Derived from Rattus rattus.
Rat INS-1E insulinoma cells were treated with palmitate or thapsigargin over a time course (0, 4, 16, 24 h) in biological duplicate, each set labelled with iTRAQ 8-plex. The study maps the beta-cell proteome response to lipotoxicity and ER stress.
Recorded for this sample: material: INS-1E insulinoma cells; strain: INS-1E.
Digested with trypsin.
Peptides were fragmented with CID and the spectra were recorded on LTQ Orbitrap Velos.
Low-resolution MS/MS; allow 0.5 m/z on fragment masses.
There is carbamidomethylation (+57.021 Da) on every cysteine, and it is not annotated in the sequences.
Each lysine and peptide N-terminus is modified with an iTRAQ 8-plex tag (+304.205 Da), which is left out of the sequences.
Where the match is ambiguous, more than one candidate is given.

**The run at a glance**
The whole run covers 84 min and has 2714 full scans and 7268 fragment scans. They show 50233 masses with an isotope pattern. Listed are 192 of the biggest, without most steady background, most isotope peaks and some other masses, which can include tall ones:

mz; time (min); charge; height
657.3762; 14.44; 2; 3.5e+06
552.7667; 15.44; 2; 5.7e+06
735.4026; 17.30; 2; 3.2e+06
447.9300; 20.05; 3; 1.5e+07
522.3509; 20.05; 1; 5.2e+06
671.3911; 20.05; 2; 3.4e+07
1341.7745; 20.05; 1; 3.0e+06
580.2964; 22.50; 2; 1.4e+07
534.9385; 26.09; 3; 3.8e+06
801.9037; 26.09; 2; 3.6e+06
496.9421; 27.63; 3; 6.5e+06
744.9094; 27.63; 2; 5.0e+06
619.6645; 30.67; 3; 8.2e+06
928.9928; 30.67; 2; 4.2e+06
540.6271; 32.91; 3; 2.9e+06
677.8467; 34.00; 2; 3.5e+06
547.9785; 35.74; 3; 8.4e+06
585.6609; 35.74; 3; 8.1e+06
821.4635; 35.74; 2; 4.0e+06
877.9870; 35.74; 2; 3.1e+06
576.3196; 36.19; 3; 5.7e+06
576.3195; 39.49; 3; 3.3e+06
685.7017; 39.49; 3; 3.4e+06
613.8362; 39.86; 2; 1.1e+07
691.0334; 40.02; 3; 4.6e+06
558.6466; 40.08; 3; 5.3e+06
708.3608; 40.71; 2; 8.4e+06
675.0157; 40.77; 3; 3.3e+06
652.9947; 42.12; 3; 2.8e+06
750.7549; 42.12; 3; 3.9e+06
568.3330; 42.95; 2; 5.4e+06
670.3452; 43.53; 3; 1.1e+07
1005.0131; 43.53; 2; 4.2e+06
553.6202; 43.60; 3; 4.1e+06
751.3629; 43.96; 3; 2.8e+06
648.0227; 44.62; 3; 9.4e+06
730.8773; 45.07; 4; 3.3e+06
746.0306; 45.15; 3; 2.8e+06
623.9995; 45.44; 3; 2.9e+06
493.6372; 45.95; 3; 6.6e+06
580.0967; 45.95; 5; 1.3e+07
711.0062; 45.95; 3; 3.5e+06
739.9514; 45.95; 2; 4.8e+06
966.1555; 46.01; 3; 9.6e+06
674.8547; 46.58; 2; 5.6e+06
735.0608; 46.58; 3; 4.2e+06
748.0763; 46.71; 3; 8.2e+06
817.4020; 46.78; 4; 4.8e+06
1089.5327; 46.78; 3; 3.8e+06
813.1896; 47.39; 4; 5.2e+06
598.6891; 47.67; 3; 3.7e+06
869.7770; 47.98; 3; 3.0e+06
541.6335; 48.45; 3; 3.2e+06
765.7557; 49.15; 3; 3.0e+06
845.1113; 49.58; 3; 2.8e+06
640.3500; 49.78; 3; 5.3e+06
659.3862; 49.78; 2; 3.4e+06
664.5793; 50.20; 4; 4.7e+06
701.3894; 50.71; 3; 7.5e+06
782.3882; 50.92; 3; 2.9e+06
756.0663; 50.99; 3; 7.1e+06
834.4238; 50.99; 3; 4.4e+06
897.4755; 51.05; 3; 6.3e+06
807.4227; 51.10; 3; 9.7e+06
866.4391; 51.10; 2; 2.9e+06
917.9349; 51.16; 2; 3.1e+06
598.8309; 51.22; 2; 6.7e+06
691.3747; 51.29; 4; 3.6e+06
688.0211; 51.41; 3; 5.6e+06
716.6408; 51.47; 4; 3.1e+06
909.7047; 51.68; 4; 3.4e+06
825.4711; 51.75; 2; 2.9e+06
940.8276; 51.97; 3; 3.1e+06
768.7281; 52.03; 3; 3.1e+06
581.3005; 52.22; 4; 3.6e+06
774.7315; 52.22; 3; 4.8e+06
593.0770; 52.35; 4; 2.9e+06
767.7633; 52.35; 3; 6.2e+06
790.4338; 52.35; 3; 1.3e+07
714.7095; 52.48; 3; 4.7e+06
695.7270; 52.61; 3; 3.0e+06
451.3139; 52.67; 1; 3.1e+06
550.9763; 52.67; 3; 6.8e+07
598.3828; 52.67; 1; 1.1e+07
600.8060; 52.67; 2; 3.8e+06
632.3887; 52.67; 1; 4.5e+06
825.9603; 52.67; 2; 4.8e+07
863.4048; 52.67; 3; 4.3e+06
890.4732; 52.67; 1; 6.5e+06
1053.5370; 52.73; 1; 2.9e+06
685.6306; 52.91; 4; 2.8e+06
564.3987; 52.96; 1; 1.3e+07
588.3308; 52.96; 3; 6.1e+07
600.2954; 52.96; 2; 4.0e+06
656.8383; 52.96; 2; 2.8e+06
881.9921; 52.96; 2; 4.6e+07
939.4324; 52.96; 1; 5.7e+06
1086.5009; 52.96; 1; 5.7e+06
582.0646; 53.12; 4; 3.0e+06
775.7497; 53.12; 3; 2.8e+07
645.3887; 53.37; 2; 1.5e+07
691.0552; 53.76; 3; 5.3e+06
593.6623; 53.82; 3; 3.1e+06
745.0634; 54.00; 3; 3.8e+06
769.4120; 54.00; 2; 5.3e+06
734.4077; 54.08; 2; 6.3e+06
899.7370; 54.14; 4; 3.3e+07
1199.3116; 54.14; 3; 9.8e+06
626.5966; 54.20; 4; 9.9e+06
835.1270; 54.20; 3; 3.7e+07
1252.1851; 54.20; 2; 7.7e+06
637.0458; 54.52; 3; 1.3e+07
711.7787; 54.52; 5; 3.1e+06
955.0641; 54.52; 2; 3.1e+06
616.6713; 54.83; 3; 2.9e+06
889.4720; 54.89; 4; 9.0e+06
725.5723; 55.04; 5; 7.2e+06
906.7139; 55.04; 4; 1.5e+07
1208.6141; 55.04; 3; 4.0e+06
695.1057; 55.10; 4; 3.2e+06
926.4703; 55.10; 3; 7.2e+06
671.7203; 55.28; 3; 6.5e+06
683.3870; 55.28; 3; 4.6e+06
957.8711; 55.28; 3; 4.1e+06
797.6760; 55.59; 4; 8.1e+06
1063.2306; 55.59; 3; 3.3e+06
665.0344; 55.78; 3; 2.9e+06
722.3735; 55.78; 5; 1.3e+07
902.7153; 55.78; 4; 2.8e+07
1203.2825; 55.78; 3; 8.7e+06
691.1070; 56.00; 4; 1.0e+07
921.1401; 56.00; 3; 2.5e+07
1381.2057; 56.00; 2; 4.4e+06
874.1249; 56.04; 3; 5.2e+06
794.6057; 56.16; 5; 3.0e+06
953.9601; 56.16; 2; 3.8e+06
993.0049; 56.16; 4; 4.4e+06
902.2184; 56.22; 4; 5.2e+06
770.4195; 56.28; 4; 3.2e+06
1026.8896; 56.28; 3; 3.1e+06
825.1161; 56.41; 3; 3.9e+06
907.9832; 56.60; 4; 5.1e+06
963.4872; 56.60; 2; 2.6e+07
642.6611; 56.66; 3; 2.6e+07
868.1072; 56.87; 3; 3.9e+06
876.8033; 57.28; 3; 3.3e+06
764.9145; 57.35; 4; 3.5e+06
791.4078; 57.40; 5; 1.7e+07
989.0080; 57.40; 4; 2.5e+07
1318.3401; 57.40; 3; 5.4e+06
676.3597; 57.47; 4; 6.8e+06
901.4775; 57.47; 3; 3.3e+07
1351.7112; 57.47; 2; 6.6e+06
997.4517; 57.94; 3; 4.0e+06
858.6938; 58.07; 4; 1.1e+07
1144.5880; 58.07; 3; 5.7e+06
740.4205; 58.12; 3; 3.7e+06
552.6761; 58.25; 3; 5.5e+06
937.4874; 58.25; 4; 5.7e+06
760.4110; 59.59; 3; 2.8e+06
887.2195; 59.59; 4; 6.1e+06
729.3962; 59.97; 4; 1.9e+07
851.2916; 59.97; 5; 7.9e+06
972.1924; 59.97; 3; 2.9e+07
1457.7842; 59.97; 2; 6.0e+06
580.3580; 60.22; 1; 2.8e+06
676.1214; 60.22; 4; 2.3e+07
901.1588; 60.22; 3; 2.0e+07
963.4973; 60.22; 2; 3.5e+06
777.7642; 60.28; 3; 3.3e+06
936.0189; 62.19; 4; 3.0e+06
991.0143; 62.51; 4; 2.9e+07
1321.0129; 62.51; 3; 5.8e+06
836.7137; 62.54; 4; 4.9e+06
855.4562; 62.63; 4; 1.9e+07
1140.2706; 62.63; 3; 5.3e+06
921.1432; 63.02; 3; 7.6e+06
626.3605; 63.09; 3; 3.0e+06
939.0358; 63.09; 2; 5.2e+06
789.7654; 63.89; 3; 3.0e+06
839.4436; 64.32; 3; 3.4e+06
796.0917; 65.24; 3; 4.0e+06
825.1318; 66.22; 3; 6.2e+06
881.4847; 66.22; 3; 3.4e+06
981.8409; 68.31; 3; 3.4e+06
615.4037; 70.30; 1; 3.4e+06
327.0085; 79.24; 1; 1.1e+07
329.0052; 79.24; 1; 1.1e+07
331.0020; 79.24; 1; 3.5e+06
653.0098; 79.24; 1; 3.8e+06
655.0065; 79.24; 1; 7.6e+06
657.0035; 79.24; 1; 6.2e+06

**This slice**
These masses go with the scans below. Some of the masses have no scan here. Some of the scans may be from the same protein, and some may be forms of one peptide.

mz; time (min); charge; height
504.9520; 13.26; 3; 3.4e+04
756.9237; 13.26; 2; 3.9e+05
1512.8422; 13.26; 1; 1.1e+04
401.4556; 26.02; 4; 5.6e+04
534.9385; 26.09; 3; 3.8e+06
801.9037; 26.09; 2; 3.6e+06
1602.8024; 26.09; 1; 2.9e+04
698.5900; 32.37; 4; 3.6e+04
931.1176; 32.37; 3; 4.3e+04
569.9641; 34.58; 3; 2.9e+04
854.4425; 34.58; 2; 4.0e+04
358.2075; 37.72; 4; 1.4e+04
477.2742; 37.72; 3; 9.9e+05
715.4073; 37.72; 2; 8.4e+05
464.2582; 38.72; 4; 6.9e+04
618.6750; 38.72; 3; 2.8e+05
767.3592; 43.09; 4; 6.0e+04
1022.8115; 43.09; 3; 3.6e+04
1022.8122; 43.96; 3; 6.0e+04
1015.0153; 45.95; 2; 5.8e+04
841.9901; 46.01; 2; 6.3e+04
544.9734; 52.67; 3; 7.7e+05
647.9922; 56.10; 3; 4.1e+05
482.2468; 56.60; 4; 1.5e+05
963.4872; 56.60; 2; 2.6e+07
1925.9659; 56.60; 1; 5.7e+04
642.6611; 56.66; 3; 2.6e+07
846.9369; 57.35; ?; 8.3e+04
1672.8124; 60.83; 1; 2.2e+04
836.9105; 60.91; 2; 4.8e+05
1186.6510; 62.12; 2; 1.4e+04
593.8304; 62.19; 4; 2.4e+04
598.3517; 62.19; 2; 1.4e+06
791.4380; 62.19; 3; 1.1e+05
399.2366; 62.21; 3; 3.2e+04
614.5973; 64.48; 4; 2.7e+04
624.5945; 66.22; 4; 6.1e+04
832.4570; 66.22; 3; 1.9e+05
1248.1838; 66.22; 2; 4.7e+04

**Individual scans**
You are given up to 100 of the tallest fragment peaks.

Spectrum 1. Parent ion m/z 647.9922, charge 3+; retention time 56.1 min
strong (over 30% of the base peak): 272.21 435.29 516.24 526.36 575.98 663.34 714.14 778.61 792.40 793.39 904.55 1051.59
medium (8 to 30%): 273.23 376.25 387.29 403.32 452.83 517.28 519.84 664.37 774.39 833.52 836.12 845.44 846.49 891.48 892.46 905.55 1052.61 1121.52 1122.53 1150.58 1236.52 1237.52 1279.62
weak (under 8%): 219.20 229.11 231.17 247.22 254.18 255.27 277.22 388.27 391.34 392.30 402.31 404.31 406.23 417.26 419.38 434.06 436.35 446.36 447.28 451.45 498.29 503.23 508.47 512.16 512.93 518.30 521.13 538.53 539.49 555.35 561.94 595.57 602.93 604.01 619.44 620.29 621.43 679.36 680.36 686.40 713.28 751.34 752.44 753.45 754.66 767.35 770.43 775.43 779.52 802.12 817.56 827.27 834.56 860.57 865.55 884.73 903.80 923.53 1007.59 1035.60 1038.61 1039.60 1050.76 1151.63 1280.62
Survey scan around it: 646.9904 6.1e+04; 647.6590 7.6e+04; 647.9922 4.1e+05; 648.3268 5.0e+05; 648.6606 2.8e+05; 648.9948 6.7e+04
Peak labels:
272.21 → y2 +PR
387.29 → y3 +D
516.24 → y4 +E
663.34 → y5 +F
792.40 → y6 +E
891.48 → y7 +V
446.36 → y7²⁺
1038.61 → y8 +F
519.84 → y8²⁺
555.35 → y9²⁺ +A
419.38 → b1 +N
686.40 → b4 +PP[Oxidation]G
833.52 → b5 +F
904.55 → b6 +A
452.83 → b6²⁺
1051.59 → b7 +F
526.36 → b7²⁺
1150.58 → b8 +V
575.98 → b8²⁺
1279.62 → b9 +E
778.61 → b11²⁺ +FE
836.12 → b12²⁺ +D
254.18 → y2-H2O
774.39 → y6-H2O
391.34 → a1
714.14 → b10²⁺ or y12²⁺
388.27 → y3 13C
517.28 → y4 13C
664.37 → y5 13C
793.39 → y6 13C
834.56 → b5 13C
892.46 → y7 13C
905.55 → b6 13C
1039.60 → y8 13C
1052.61 → b7 13C
1151.63 → b8 13C
1280.62 → b9 13C
Leading candidate: NPP[Oxidation]GFAFVEFEDPR
How sure: low
Other contenders: NP[Oxidation]PGFAFVEFEDPR [very low]
Too few site-determining ions to place the modification firmly.

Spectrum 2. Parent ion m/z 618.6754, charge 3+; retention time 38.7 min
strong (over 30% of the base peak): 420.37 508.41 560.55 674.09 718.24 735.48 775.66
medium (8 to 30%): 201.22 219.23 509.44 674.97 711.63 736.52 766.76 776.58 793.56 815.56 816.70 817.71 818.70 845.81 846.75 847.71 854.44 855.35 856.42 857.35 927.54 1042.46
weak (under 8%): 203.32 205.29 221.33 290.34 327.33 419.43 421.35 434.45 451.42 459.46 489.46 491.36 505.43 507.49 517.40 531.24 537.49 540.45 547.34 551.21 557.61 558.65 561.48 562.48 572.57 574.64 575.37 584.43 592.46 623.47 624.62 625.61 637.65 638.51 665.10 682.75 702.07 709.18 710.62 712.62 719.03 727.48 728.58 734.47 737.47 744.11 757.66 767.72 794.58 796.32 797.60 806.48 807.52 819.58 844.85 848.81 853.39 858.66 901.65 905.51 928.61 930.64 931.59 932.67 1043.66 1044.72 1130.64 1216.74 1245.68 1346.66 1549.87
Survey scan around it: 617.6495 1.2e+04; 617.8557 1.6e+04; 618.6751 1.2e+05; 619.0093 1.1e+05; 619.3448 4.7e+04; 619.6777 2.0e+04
Peak labels:
451.42 → y1 +K
508.41 → y2 +G
623.47 → y3 +D
736.52 → y4 +L
793.56 → y5 +G
560.55 → y8²⁺ +AVR
718.24 → y11²⁺ +AED
420.37 → b1 +D
735.48 → b4 +AED
806.48 → b5 +A
905.51 → b6 +V
1346.66 → b10
674.09 → b10²⁺
1216.74 → y9-H2O
592.46 → a3
421.35 → b1 13C
509.44 → y2 13C
624.62 → y3 13C
737.47 → y4 13C
794.58 → y5 13C
807.52 → b5 13C
Leading candidate: DAEDAVRGLDGK
How sure: very high

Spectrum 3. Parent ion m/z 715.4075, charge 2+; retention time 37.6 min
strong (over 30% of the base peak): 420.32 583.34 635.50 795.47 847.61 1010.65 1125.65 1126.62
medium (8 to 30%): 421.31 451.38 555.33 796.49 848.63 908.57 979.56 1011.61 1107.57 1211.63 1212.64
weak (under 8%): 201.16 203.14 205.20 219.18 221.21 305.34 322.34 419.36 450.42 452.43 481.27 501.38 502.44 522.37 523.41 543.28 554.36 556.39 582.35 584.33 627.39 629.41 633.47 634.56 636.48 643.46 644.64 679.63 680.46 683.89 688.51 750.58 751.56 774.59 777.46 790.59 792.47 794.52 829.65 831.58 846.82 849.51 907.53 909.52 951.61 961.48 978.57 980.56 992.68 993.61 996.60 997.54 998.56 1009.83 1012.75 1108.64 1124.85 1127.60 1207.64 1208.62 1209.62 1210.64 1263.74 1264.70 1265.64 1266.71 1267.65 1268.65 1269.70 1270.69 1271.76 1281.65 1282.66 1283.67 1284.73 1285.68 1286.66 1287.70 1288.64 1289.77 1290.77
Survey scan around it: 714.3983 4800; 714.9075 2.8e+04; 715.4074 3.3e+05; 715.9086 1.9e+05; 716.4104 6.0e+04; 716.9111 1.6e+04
Peak labels:
451.38 → y1 +K
522.37 → y2 +A
635.50 → y3 +L
750.58 → y4 +D
847.61 → y5 +P
1010.65 → y6 +Y
420.32 → b1 +D
583.34 → b2 +Y
680.46 → b3 +P
795.47 → b4 +D
908.57 → b5 +L
979.56 → b6 +A
829.65 → y5-H2O
992.68 → y6-H2O
777.46 → b4-H2O
961.48 → b6-H2O
555.33 → a2
421.31 → b1 13C
452.43 → y1 13C
523.41 → y2 13C
584.33 → b2 13C
636.48 → y3 13C
751.56 → y4 13C
796.49 → b4 13C
848.63 → y5 13C
909.52 → b5 13C
980.56 → b6 13C
1011.61 → y6 13C
Leading candidate: DYPDLAK
How sure: very high

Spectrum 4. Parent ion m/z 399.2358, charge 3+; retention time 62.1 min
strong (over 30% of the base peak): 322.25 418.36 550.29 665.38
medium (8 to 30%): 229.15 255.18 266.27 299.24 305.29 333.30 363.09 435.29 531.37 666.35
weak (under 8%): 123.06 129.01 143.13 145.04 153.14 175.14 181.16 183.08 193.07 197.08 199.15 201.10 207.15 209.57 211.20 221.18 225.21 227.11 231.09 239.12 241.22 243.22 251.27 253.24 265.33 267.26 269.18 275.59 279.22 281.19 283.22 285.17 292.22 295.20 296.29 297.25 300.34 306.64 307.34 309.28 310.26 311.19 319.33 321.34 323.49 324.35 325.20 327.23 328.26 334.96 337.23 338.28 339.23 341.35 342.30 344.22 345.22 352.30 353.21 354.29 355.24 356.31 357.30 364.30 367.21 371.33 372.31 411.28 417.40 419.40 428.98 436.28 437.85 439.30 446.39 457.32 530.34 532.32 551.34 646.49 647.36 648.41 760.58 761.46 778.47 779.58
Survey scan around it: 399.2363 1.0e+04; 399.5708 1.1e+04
Peak labels:
175.14 → y1 +R
322.25 → y2 +F
435.29 → y3 +L
550.29 → y4 +D
665.38 → y5 +D
333.30 → y5²⁺
778.47 → y6 +L
418.36 → b1 +L
531.37 → b2 +L
266.27 → b2²⁺
646.49 → b3 +D
761.46 → b4 +D
305.29 → y2-NH3
419.40 → b1 13C
436.28 → y3 13C
551.34 → y4 13C
666.35 → y5 13C
779.58 → y6 13C
Leading candidate: LLDDLFR
How sure: very high

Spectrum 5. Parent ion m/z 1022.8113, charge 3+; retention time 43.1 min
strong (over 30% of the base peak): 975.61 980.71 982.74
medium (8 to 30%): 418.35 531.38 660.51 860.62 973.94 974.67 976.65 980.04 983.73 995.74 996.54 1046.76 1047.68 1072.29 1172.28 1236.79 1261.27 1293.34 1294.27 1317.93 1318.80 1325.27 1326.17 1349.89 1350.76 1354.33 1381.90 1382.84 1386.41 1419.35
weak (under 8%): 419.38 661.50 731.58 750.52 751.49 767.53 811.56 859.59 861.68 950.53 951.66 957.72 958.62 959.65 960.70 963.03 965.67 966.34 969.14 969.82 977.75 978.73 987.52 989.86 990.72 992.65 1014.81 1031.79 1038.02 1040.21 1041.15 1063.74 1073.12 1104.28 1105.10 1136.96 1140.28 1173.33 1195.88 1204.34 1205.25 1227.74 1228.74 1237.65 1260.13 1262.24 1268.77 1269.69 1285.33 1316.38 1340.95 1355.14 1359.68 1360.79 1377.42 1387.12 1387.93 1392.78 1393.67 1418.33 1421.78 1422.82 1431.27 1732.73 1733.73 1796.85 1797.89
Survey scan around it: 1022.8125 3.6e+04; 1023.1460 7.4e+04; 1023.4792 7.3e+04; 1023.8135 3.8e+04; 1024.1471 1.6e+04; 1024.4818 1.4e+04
Peak labels:
767.53 → y6
1046.76 → y17²⁺
1104.28 → y18²⁺ +D
1268.77 → y21²⁺ +EAE
1325.27 → y22²⁺ +I
418.35 → b1 +L
531.38 → b2 +I
660.51 → b3 +E
731.58 → b4 +A
860.62 → b5 +E
975.61 → b6 +D
1236.79 → b8 +NM[Oxidation]
1360.79 → b20²⁺
1418.33 → b21²⁺ +D
950.53 → y8-NH3
980.71 → y16-H2O²⁺
419.38 → b1 13C
661.50 → b3 13C
861.68 → b5 13C
976.65 → b6 13C
1237.65 → b8 13C
Leading candidate: LIEAEDNM[Oxidation]NCQM[Oxidation]SNITVTYRDGR
How sure: very high

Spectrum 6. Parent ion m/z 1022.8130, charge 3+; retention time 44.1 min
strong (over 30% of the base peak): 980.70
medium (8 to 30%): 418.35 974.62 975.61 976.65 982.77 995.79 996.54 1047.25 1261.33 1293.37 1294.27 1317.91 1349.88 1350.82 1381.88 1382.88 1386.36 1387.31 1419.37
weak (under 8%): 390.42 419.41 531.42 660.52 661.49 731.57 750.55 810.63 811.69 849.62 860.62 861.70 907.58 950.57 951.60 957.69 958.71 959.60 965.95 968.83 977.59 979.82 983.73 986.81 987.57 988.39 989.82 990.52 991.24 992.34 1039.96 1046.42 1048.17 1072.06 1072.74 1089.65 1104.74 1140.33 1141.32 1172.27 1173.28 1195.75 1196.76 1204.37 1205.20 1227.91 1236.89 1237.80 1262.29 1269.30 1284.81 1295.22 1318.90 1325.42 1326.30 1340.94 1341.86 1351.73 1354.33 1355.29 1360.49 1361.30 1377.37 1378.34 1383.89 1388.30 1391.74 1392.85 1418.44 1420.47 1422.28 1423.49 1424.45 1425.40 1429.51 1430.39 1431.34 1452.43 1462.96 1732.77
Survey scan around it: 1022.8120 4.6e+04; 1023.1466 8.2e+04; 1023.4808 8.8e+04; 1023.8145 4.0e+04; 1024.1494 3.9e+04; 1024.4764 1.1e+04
Peak labels:
1732.77 → y14
1046.42 → y17²⁺ +NMN
418.35 → b1 +L
531.42 → b2 +I
660.52 → b3 +E
731.57 → b4 +A
860.62 → b5 +E
975.61 → b6 +D
1089.65 → b7 +N
980.70 → y16-H2O²⁺
419.41 → b1 13C
661.49 → b3 13C
861.70 → b5 13C
976.65 → b6 13C
Leading candidate: LIEAEDNMNCQM[Dioxidation]SNITVTYRDGR
How sure: very low
Other contenders: LIEAEDNM[Dioxidation]NCQMSNITVTYRDGR [very low]
Too few site-determining ions to place the modification firmly.

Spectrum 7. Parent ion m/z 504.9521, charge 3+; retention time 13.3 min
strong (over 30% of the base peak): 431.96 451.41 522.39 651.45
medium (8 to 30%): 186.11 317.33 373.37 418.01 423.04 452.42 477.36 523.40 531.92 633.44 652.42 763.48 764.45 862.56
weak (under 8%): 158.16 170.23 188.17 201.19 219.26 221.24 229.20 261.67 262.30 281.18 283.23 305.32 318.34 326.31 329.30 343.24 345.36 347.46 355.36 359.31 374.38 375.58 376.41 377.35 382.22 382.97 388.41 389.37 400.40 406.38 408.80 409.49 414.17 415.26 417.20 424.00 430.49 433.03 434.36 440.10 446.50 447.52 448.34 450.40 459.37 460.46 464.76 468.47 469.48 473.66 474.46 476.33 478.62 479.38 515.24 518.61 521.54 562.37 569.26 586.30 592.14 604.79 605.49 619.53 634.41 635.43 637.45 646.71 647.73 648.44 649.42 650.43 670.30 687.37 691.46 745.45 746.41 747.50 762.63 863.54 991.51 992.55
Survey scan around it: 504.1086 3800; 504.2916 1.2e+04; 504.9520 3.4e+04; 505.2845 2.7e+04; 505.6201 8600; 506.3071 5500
Peak labels:
451.41 → y1 +K
522.39 → y2 +A
651.45 → y3 +E
406.38 → b1 +T
477.36 → b2 +A
649.42 → b4 +N[Deamidated]G
763.48 → b5 +N
862.56 → b6 +V
431.96 → b6²⁺
991.51 → b7 +E
531.92 → b8²⁺ +A
633.44 → y3-H2O
459.37 → b2-H2O
373.37 → b5-H2O²⁺
423.04 → b6-H2O²⁺
452.42 → y1 13C
523.40 → y2 13C
634.41 → y3-H2O 13C
650.43 → b4 13C
652.42 → y3 13C
764.45 → b5 13C
863.54 → b6 13C
992.55 → b7 13C
Leading candidate: TAN[Deamidated]GNVEAK
How sure: high

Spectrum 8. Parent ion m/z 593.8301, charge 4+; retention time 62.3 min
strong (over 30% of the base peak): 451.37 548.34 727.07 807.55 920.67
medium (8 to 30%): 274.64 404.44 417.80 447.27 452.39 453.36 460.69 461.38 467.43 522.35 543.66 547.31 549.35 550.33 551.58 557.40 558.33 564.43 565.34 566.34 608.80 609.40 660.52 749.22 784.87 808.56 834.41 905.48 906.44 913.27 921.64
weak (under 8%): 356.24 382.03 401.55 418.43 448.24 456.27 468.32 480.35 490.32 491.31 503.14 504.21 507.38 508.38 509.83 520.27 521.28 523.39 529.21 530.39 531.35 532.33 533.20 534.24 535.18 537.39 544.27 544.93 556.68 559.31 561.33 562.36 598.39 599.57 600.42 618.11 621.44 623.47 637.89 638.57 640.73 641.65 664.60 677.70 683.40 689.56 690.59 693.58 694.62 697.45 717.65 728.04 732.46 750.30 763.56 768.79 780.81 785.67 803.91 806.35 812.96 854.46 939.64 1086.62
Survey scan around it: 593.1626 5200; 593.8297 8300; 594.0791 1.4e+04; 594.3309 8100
Peak labels:
451.37 → y1 +K
548.34 → y2 +P
690.59 → y4 +AA
727.07 → y10²⁺
418.43 → b1 +L
547.31 → b2 +E
660.52 → b3 +L
807.55 → b4 +F
404.44 → b4²⁺
920.67 → b5 +L
913.27 → b13²⁺
452.39 → y1 13C
808.56 → b4 13C
921.64 → b5 13C
Leading candidate: LELFLPEEYPM[Oxidation]AAPK
How sure: very high

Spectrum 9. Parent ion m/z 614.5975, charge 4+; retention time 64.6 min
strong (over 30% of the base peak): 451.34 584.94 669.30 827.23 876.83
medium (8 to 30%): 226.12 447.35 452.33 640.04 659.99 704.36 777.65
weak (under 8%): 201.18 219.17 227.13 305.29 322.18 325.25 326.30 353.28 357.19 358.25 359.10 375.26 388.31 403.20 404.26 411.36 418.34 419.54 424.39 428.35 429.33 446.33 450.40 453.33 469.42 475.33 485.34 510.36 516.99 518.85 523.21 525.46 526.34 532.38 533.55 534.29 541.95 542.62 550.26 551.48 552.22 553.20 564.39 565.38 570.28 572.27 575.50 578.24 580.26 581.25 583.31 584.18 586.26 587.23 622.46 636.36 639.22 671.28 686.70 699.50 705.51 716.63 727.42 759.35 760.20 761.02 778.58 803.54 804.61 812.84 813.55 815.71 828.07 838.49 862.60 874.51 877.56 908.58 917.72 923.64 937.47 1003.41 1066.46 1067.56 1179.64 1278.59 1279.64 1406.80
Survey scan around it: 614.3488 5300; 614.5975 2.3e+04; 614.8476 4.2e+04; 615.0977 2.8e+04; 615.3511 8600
Peak labels: no ion series assigned
Leading candidate: unidentified

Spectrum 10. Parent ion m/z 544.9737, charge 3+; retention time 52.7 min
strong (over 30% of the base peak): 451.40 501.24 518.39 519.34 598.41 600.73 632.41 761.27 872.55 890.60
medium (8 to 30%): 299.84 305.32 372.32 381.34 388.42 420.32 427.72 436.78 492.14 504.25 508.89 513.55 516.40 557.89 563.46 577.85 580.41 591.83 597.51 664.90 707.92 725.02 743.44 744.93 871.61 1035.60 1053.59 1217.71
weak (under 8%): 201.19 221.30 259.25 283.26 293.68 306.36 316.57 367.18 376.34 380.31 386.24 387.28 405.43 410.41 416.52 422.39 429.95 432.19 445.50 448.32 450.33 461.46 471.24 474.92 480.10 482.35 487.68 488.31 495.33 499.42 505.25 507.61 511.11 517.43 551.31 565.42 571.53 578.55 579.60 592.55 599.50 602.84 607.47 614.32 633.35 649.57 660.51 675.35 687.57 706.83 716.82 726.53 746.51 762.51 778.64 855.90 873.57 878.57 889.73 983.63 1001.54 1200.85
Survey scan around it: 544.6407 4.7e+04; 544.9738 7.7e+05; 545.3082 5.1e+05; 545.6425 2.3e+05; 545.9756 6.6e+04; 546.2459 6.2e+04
Peak labels: no ion series assigned
Leading candidate: not identified

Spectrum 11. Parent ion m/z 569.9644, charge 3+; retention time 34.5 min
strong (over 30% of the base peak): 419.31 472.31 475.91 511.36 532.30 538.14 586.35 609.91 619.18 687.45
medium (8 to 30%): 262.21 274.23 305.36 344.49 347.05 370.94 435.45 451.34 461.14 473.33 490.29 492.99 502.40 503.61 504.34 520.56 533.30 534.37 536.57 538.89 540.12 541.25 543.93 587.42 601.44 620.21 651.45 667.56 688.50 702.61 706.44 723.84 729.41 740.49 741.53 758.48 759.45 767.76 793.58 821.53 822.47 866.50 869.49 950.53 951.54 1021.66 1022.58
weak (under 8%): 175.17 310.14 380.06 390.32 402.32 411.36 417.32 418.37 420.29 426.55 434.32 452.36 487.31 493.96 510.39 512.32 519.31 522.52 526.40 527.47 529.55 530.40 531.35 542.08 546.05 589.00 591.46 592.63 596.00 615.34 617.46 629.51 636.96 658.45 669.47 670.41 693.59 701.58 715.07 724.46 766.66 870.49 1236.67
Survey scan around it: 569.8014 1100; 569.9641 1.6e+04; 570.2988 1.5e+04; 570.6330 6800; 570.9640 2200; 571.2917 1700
Peak labels:
175.17 → y1 +R
262.21 → y2 +S
472.31 → y4 +PI
586.35 → y5 +N
687.45 → y6 +T
344.49 → y6²⁺
758.48 → y7 +A
589.00 → y11²⁺
419.31 → b1 +N
532.30 → b2 +L
706.44 → b4 +SS
821.53 → b5 +D
950.53 → b6 +E
475.91 → b6²⁺
1021.66 → b7 +A
511.36 → b7²⁺
1236.67 → b9 +TN
619.18 → b9²⁺
667.56 → b10²⁺ +P
723.84 → b11²⁺ +I
767.76 → b12²⁺ +S
670.41 → y6-NH3
740.49 → y7-H2O
370.94 → y7-H2O²⁺
869.49 → y8-H2O
435.45 → y8-H2O²⁺
601.44 → b3-H2O
609.91 → b9-H2O²⁺
658.45 → b10-H2O²⁺
504.34 → a2
591.46 → a3
420.29 → b1 13C
473.33 → y4 13C
533.30 → b2 13C
587.42 → y5 13C
688.50 → y6 13C
759.45 → y7 13C
822.47 → b5 13C
951.54 → b6 13C
1022.58 → b7 13C
Leading candidate: NLSSDEATNPISR
How sure: very high

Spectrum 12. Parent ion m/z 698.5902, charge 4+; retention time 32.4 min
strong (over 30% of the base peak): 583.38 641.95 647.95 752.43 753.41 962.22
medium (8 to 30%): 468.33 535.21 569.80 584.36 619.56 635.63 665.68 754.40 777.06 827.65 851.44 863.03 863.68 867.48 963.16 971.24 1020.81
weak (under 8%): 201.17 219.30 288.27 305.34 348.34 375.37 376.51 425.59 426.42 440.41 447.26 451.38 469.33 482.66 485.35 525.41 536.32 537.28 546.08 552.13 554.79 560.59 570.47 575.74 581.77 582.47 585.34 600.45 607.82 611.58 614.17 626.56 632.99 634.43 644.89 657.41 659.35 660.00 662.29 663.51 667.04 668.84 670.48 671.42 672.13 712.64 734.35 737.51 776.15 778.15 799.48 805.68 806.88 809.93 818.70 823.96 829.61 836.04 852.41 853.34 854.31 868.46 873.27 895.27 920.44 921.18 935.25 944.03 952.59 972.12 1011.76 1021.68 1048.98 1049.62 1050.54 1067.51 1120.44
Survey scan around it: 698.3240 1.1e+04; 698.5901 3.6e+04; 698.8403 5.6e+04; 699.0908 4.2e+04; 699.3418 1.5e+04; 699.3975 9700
Peak labels:
288.27 → y2 +LR
375.37 → y3 +S
535.21 → y4 +C
752.43 → y6 +GC
851.44 → y7 +V
952.59 → y8 +T
1067.51 → y9 +D
569.80 → y10²⁺ +A
619.56 → b6²⁺
777.06 → b9²⁺ +EGE
827.65 → b10²⁺ +T
863.03 → b11²⁺ +A
971.24 → b13²⁺ +DT
1020.81 → b14²⁺ +V
962.22 → b13-H2O²⁺
536.32 → y4 13C
753.41 → y6 13C
852.41 → y7 13C
Leading candidate: AGNEKEEGETADTVGCCSLR
How sure: very high

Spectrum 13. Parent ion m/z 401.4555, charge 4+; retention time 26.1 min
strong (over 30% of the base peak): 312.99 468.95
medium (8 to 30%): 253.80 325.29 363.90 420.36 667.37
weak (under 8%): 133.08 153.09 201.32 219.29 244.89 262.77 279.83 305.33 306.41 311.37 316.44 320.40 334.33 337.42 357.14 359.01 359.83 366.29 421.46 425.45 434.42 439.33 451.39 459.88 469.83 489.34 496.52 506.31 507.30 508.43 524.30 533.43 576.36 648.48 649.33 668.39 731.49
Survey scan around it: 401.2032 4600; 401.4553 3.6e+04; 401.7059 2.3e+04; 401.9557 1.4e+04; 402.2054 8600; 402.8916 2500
Peak labels:
451.39 → y1 +K
306.41 → y2²⁺ +C
363.90 → y3²⁺ +D
468.95 → y5²⁺ +PL
667.37 → b3 +DSC
434.42 → y1-NH3
649.33 → b3-H2O
420.36 → b1 or y4²⁺
668.39 → b3 13C
Leading candidate: DSCPLDCK
How sure: very high

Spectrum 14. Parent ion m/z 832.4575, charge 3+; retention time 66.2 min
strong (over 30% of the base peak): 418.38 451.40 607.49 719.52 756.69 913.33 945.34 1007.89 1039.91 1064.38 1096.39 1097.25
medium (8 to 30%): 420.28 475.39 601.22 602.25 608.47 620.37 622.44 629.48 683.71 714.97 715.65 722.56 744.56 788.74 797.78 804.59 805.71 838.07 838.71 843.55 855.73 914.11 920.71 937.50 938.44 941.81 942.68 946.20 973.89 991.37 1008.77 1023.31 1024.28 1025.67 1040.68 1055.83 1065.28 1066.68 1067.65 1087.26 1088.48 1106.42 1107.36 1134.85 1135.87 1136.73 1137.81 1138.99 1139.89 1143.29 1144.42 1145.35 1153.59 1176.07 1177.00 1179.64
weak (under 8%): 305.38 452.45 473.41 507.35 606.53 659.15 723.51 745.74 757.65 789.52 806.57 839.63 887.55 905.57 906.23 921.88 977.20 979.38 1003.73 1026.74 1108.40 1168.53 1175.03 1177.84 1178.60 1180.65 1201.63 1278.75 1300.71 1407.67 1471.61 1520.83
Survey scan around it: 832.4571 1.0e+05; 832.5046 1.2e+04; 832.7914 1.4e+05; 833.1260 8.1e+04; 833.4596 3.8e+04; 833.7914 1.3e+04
Peak labels:
451.40 → y1 +K
607.49 → y3 +GV
744.56 → y4 +D[Cation:Na]
843.55 → y5 +V
659.15 → y9²⁺
715.65 → y10²⁺ +L
1039.91 → y16²⁺
418.38 → b1 +L
475.39 → b2 +G
622.44 → b3 +F
838.71 → b5 +SE
1066.68 → b7 +VE
1179.64 → b8 +L
1278.75 → b9 +V
945.34 → b14²⁺
973.89 → b15²⁺ +G
1023.31 → b16²⁺ +V
937.50 → b6 or y14²⁺
452.45 → y1 13C
608.47 → y3 13C
839.63 → b5 13C
1067.65 → b7 13C
1180.65 → b8 13C
Leading candidate: LGFSEVELVQM[Oxidation]VVDGVK with a sodium ion in place of a proton (+21.982 Da); the site is not settled
How sure: high

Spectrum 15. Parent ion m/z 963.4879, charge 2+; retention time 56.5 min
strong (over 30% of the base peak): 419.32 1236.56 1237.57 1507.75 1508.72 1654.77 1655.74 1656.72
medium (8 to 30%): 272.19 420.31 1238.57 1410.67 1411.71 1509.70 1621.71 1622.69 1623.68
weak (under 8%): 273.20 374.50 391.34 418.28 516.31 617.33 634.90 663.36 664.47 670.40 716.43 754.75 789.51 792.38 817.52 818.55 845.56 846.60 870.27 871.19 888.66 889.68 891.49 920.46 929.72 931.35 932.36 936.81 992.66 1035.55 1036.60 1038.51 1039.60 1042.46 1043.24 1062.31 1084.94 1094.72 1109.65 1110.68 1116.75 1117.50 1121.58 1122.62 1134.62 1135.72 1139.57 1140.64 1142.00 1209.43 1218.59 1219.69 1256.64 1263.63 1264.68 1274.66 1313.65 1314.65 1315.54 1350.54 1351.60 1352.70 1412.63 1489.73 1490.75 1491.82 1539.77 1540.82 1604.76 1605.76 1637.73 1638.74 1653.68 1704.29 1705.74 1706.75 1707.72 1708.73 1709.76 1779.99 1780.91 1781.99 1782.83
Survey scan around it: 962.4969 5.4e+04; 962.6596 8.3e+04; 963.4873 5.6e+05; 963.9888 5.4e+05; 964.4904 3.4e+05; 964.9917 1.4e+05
Peak labels:
272.19 → y2 +PR
663.36 → y5 +FED
792.38 → y6 +E
891.49 → y7 +V
1038.51 → y8 +F
1109.65 → y9 +A
1313.65 → y11 +GF
1410.67 → y12 +P
1507.75 → y13 +P
419.32 → b1 +N
670.40 → b4 +PPG
817.52 → b5 +F
1035.55 → b7 +AF
1134.62 → b8 +V
1263.63 → b9 +E
1539.77 → b11 +FE
1654.77 → b12 +D
1489.73 → y13-H2O
1490.75 → y13-NH3
1116.75 → b8-H2O
1637.73 → b12-NH3
391.34 → a1
420.31 → b1 13C
664.47 → y5 13C
818.55 → b5 13C
1036.60 → b7 13C
1039.60 → y8 13C
1110.68 → y9 13C
1135.72 → b8 13C
1264.68 → b9 13C
1314.65 → y11 13C
1411.71 → y12 13C
1491.82 → y13-NH3 13C
1508.72 → y13 13C
1540.82 → b11 13C
1638.74 → b12-NH3 13C
1655.74 → b12 13C
Leading candidate: NPPGFAFVEFEDPR
How sure: very high

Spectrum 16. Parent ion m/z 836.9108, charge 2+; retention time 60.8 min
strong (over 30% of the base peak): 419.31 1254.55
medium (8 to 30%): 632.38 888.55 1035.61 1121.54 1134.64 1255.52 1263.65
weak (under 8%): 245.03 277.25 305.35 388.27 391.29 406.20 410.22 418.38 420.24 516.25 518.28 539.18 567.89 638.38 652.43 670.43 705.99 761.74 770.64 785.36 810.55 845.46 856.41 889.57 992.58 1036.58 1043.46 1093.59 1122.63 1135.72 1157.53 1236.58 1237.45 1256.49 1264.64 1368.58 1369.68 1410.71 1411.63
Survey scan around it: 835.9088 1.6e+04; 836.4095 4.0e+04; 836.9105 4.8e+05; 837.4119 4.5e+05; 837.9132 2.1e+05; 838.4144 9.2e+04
Compared with scan 15, the neutral mass is about 253.15 Da lighter. Recurring here: scan 15's b1, b4, b7, b8 and b9. Shifted by that mass: scan 15's y5 to 410.22 (y3 here), y6 to 539.18 (y4 here), y7 to 638.38 (y5 here), y8 to 785.36 (y6 here), y9 to 856.41 (y7 here).
Peak labels:
410.22 → y3 +FED
539.18 → y4 +E
638.38 → y5 +V
785.36 → y6 +F
856.41 → y7 +A
1254.55 → y11
419.31 → b1 +N
670.43 → b4 +PPG
888.55 → b6 +FA
1035.61 → b7 +F
1134.64 → b8 +V
1263.65 → b9 +E
1410.71 → b10 +F
1236.58 → y11-H2O
652.43 → b4-H2O
391.29 → a1
420.24 → b1 13C
889.57 → b6 13C
1036.58 → b7 13C
1135.72 → b8 13C
1237.45 → y11-H2O 13C
1255.52 → y11 13C
1264.64 → b9 13C
1411.63 → b10 13C
Leading candidate: NPPGFAFVEFED
How sure: very high

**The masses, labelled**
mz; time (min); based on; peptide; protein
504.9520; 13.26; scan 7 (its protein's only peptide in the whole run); TAN[Deamidated]GNVEAK; Mta2 (rests on one peptide)
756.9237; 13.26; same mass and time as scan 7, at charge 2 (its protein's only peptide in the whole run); TAN[Deamidated]GNVEAK; Mta2 (rests on one peptide)
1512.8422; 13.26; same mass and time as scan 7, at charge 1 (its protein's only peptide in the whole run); TAN[Deamidated]GNVEAK; Mta2 (rests on one peptide)
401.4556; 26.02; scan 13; DSCPLDCK; Srsf3
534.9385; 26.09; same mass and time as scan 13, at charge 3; DSCPLDCK; Srsf3
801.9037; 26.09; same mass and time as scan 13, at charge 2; DSCPLDCK; Srsf3
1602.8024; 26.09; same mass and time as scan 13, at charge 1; DSCPLDCK; Srsf3
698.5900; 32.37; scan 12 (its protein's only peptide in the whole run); AGNEKEEGETADTVGCCSLR; Top1 (rests on one peptide)
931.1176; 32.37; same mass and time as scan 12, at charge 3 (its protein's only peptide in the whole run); AGNEKEEGETADTVGCCSLR; Top1 (rests on one peptide)
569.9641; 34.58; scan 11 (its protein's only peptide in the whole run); NLSSDEATNPISR; Nufip2 (rests on one peptide)
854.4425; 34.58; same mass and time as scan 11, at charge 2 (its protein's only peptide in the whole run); NLSSDEATNPISR; Nufip2 (rests on one peptide)
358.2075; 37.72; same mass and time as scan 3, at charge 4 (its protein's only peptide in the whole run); DYPDLAK; Scp2 (rests on one peptide)
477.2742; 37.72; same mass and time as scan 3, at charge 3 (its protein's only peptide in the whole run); DYPDLAK; Scp2 (rests on one peptide)
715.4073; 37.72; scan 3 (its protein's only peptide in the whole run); DYPDLAK; Scp2 (rests on one peptide)
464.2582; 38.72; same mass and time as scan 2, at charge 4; DAEDAVRGLDGK; a variant or close relative of Srsf3
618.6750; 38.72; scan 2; DAEDAVRGLDGK; a variant or close relative of Srsf3
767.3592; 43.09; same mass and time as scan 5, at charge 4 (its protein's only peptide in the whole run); LIEAEDNM[Oxidation]NCQM[Oxidation]SNITVTYRDGR; Snrpd3 (rests on one peptide)
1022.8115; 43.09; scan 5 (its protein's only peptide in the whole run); LIEAEDNM[Oxidation]NCQM[Oxidation]SNITVTYRDGR; Snrpd3 (rests on one peptide)
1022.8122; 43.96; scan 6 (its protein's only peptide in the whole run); LIEAEDNMNCQM[Dioxidation]SNITVTYRDGR (only a guess); Snrpd3, if the peptide is right (rests on one peptide)
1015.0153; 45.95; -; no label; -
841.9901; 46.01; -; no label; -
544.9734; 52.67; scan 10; no label; -
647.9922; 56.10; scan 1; NPP[Oxidation]GFAFVEFEDPR (uncertain); Srsf3, if the peptide is right
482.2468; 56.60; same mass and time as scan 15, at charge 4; NPPGFAFVEFEDPR; Srsf3
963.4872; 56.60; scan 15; NPPGFAFVEFEDPR; Srsf3
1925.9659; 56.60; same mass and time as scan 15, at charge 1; NPPGFAFVEFEDPR; Srsf3
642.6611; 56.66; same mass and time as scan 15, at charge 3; NPPGFAFVEFEDPR; Srsf3
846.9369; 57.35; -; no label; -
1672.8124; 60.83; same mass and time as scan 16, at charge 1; NPPGFAFVEFED; Srsf3
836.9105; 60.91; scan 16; NPPGFAFVEFED; Srsf3
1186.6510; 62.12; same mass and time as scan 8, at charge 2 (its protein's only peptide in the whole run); LELFLPEEYPM[Oxidation]AAPK; Ube2n (rests on one peptide)
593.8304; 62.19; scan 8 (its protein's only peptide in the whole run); LELFLPEEYPM[Oxidation]AAPK; Ube2n (rests on one peptide)
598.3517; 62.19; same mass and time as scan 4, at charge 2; LLDDLFR; Acin1
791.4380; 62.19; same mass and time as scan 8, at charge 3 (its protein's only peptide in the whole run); LELFLPEEYPM[Oxidation]AAPK; Ube2n (rests on one peptide)
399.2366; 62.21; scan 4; LLDDLFR; Acin1
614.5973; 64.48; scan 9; no label; -
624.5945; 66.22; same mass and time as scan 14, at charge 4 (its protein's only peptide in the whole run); LGFSEVELVQM[Oxidation]VVDGVK plus a sodium ion in place of a proton (+21.982 Da), site not determined; Ckb (rests on one peptide)
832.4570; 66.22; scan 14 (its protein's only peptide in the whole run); LGFSEVELVQM[Oxidation]VVDGVK, carrying a sodium ion in place of a proton (+21.982 Da) at an undetermined site; Ckb (rests on one peptide)
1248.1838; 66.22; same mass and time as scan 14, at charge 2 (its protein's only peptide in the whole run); LGFSEVELVQM[Oxidation]VVDGVK and a sodium ion in place of a proton (+21.982 Da), position not fixed by the fragments; Ckb (rests on one peptide)

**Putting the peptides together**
- Scans 2, 13, 15 and 16: 4 peptides of Serine/arginine-rich splicing factor 3 (Srsf3, Q0ZFS8, Rattus norvegicus) or of its close relatives. Scan 1 may belong here too.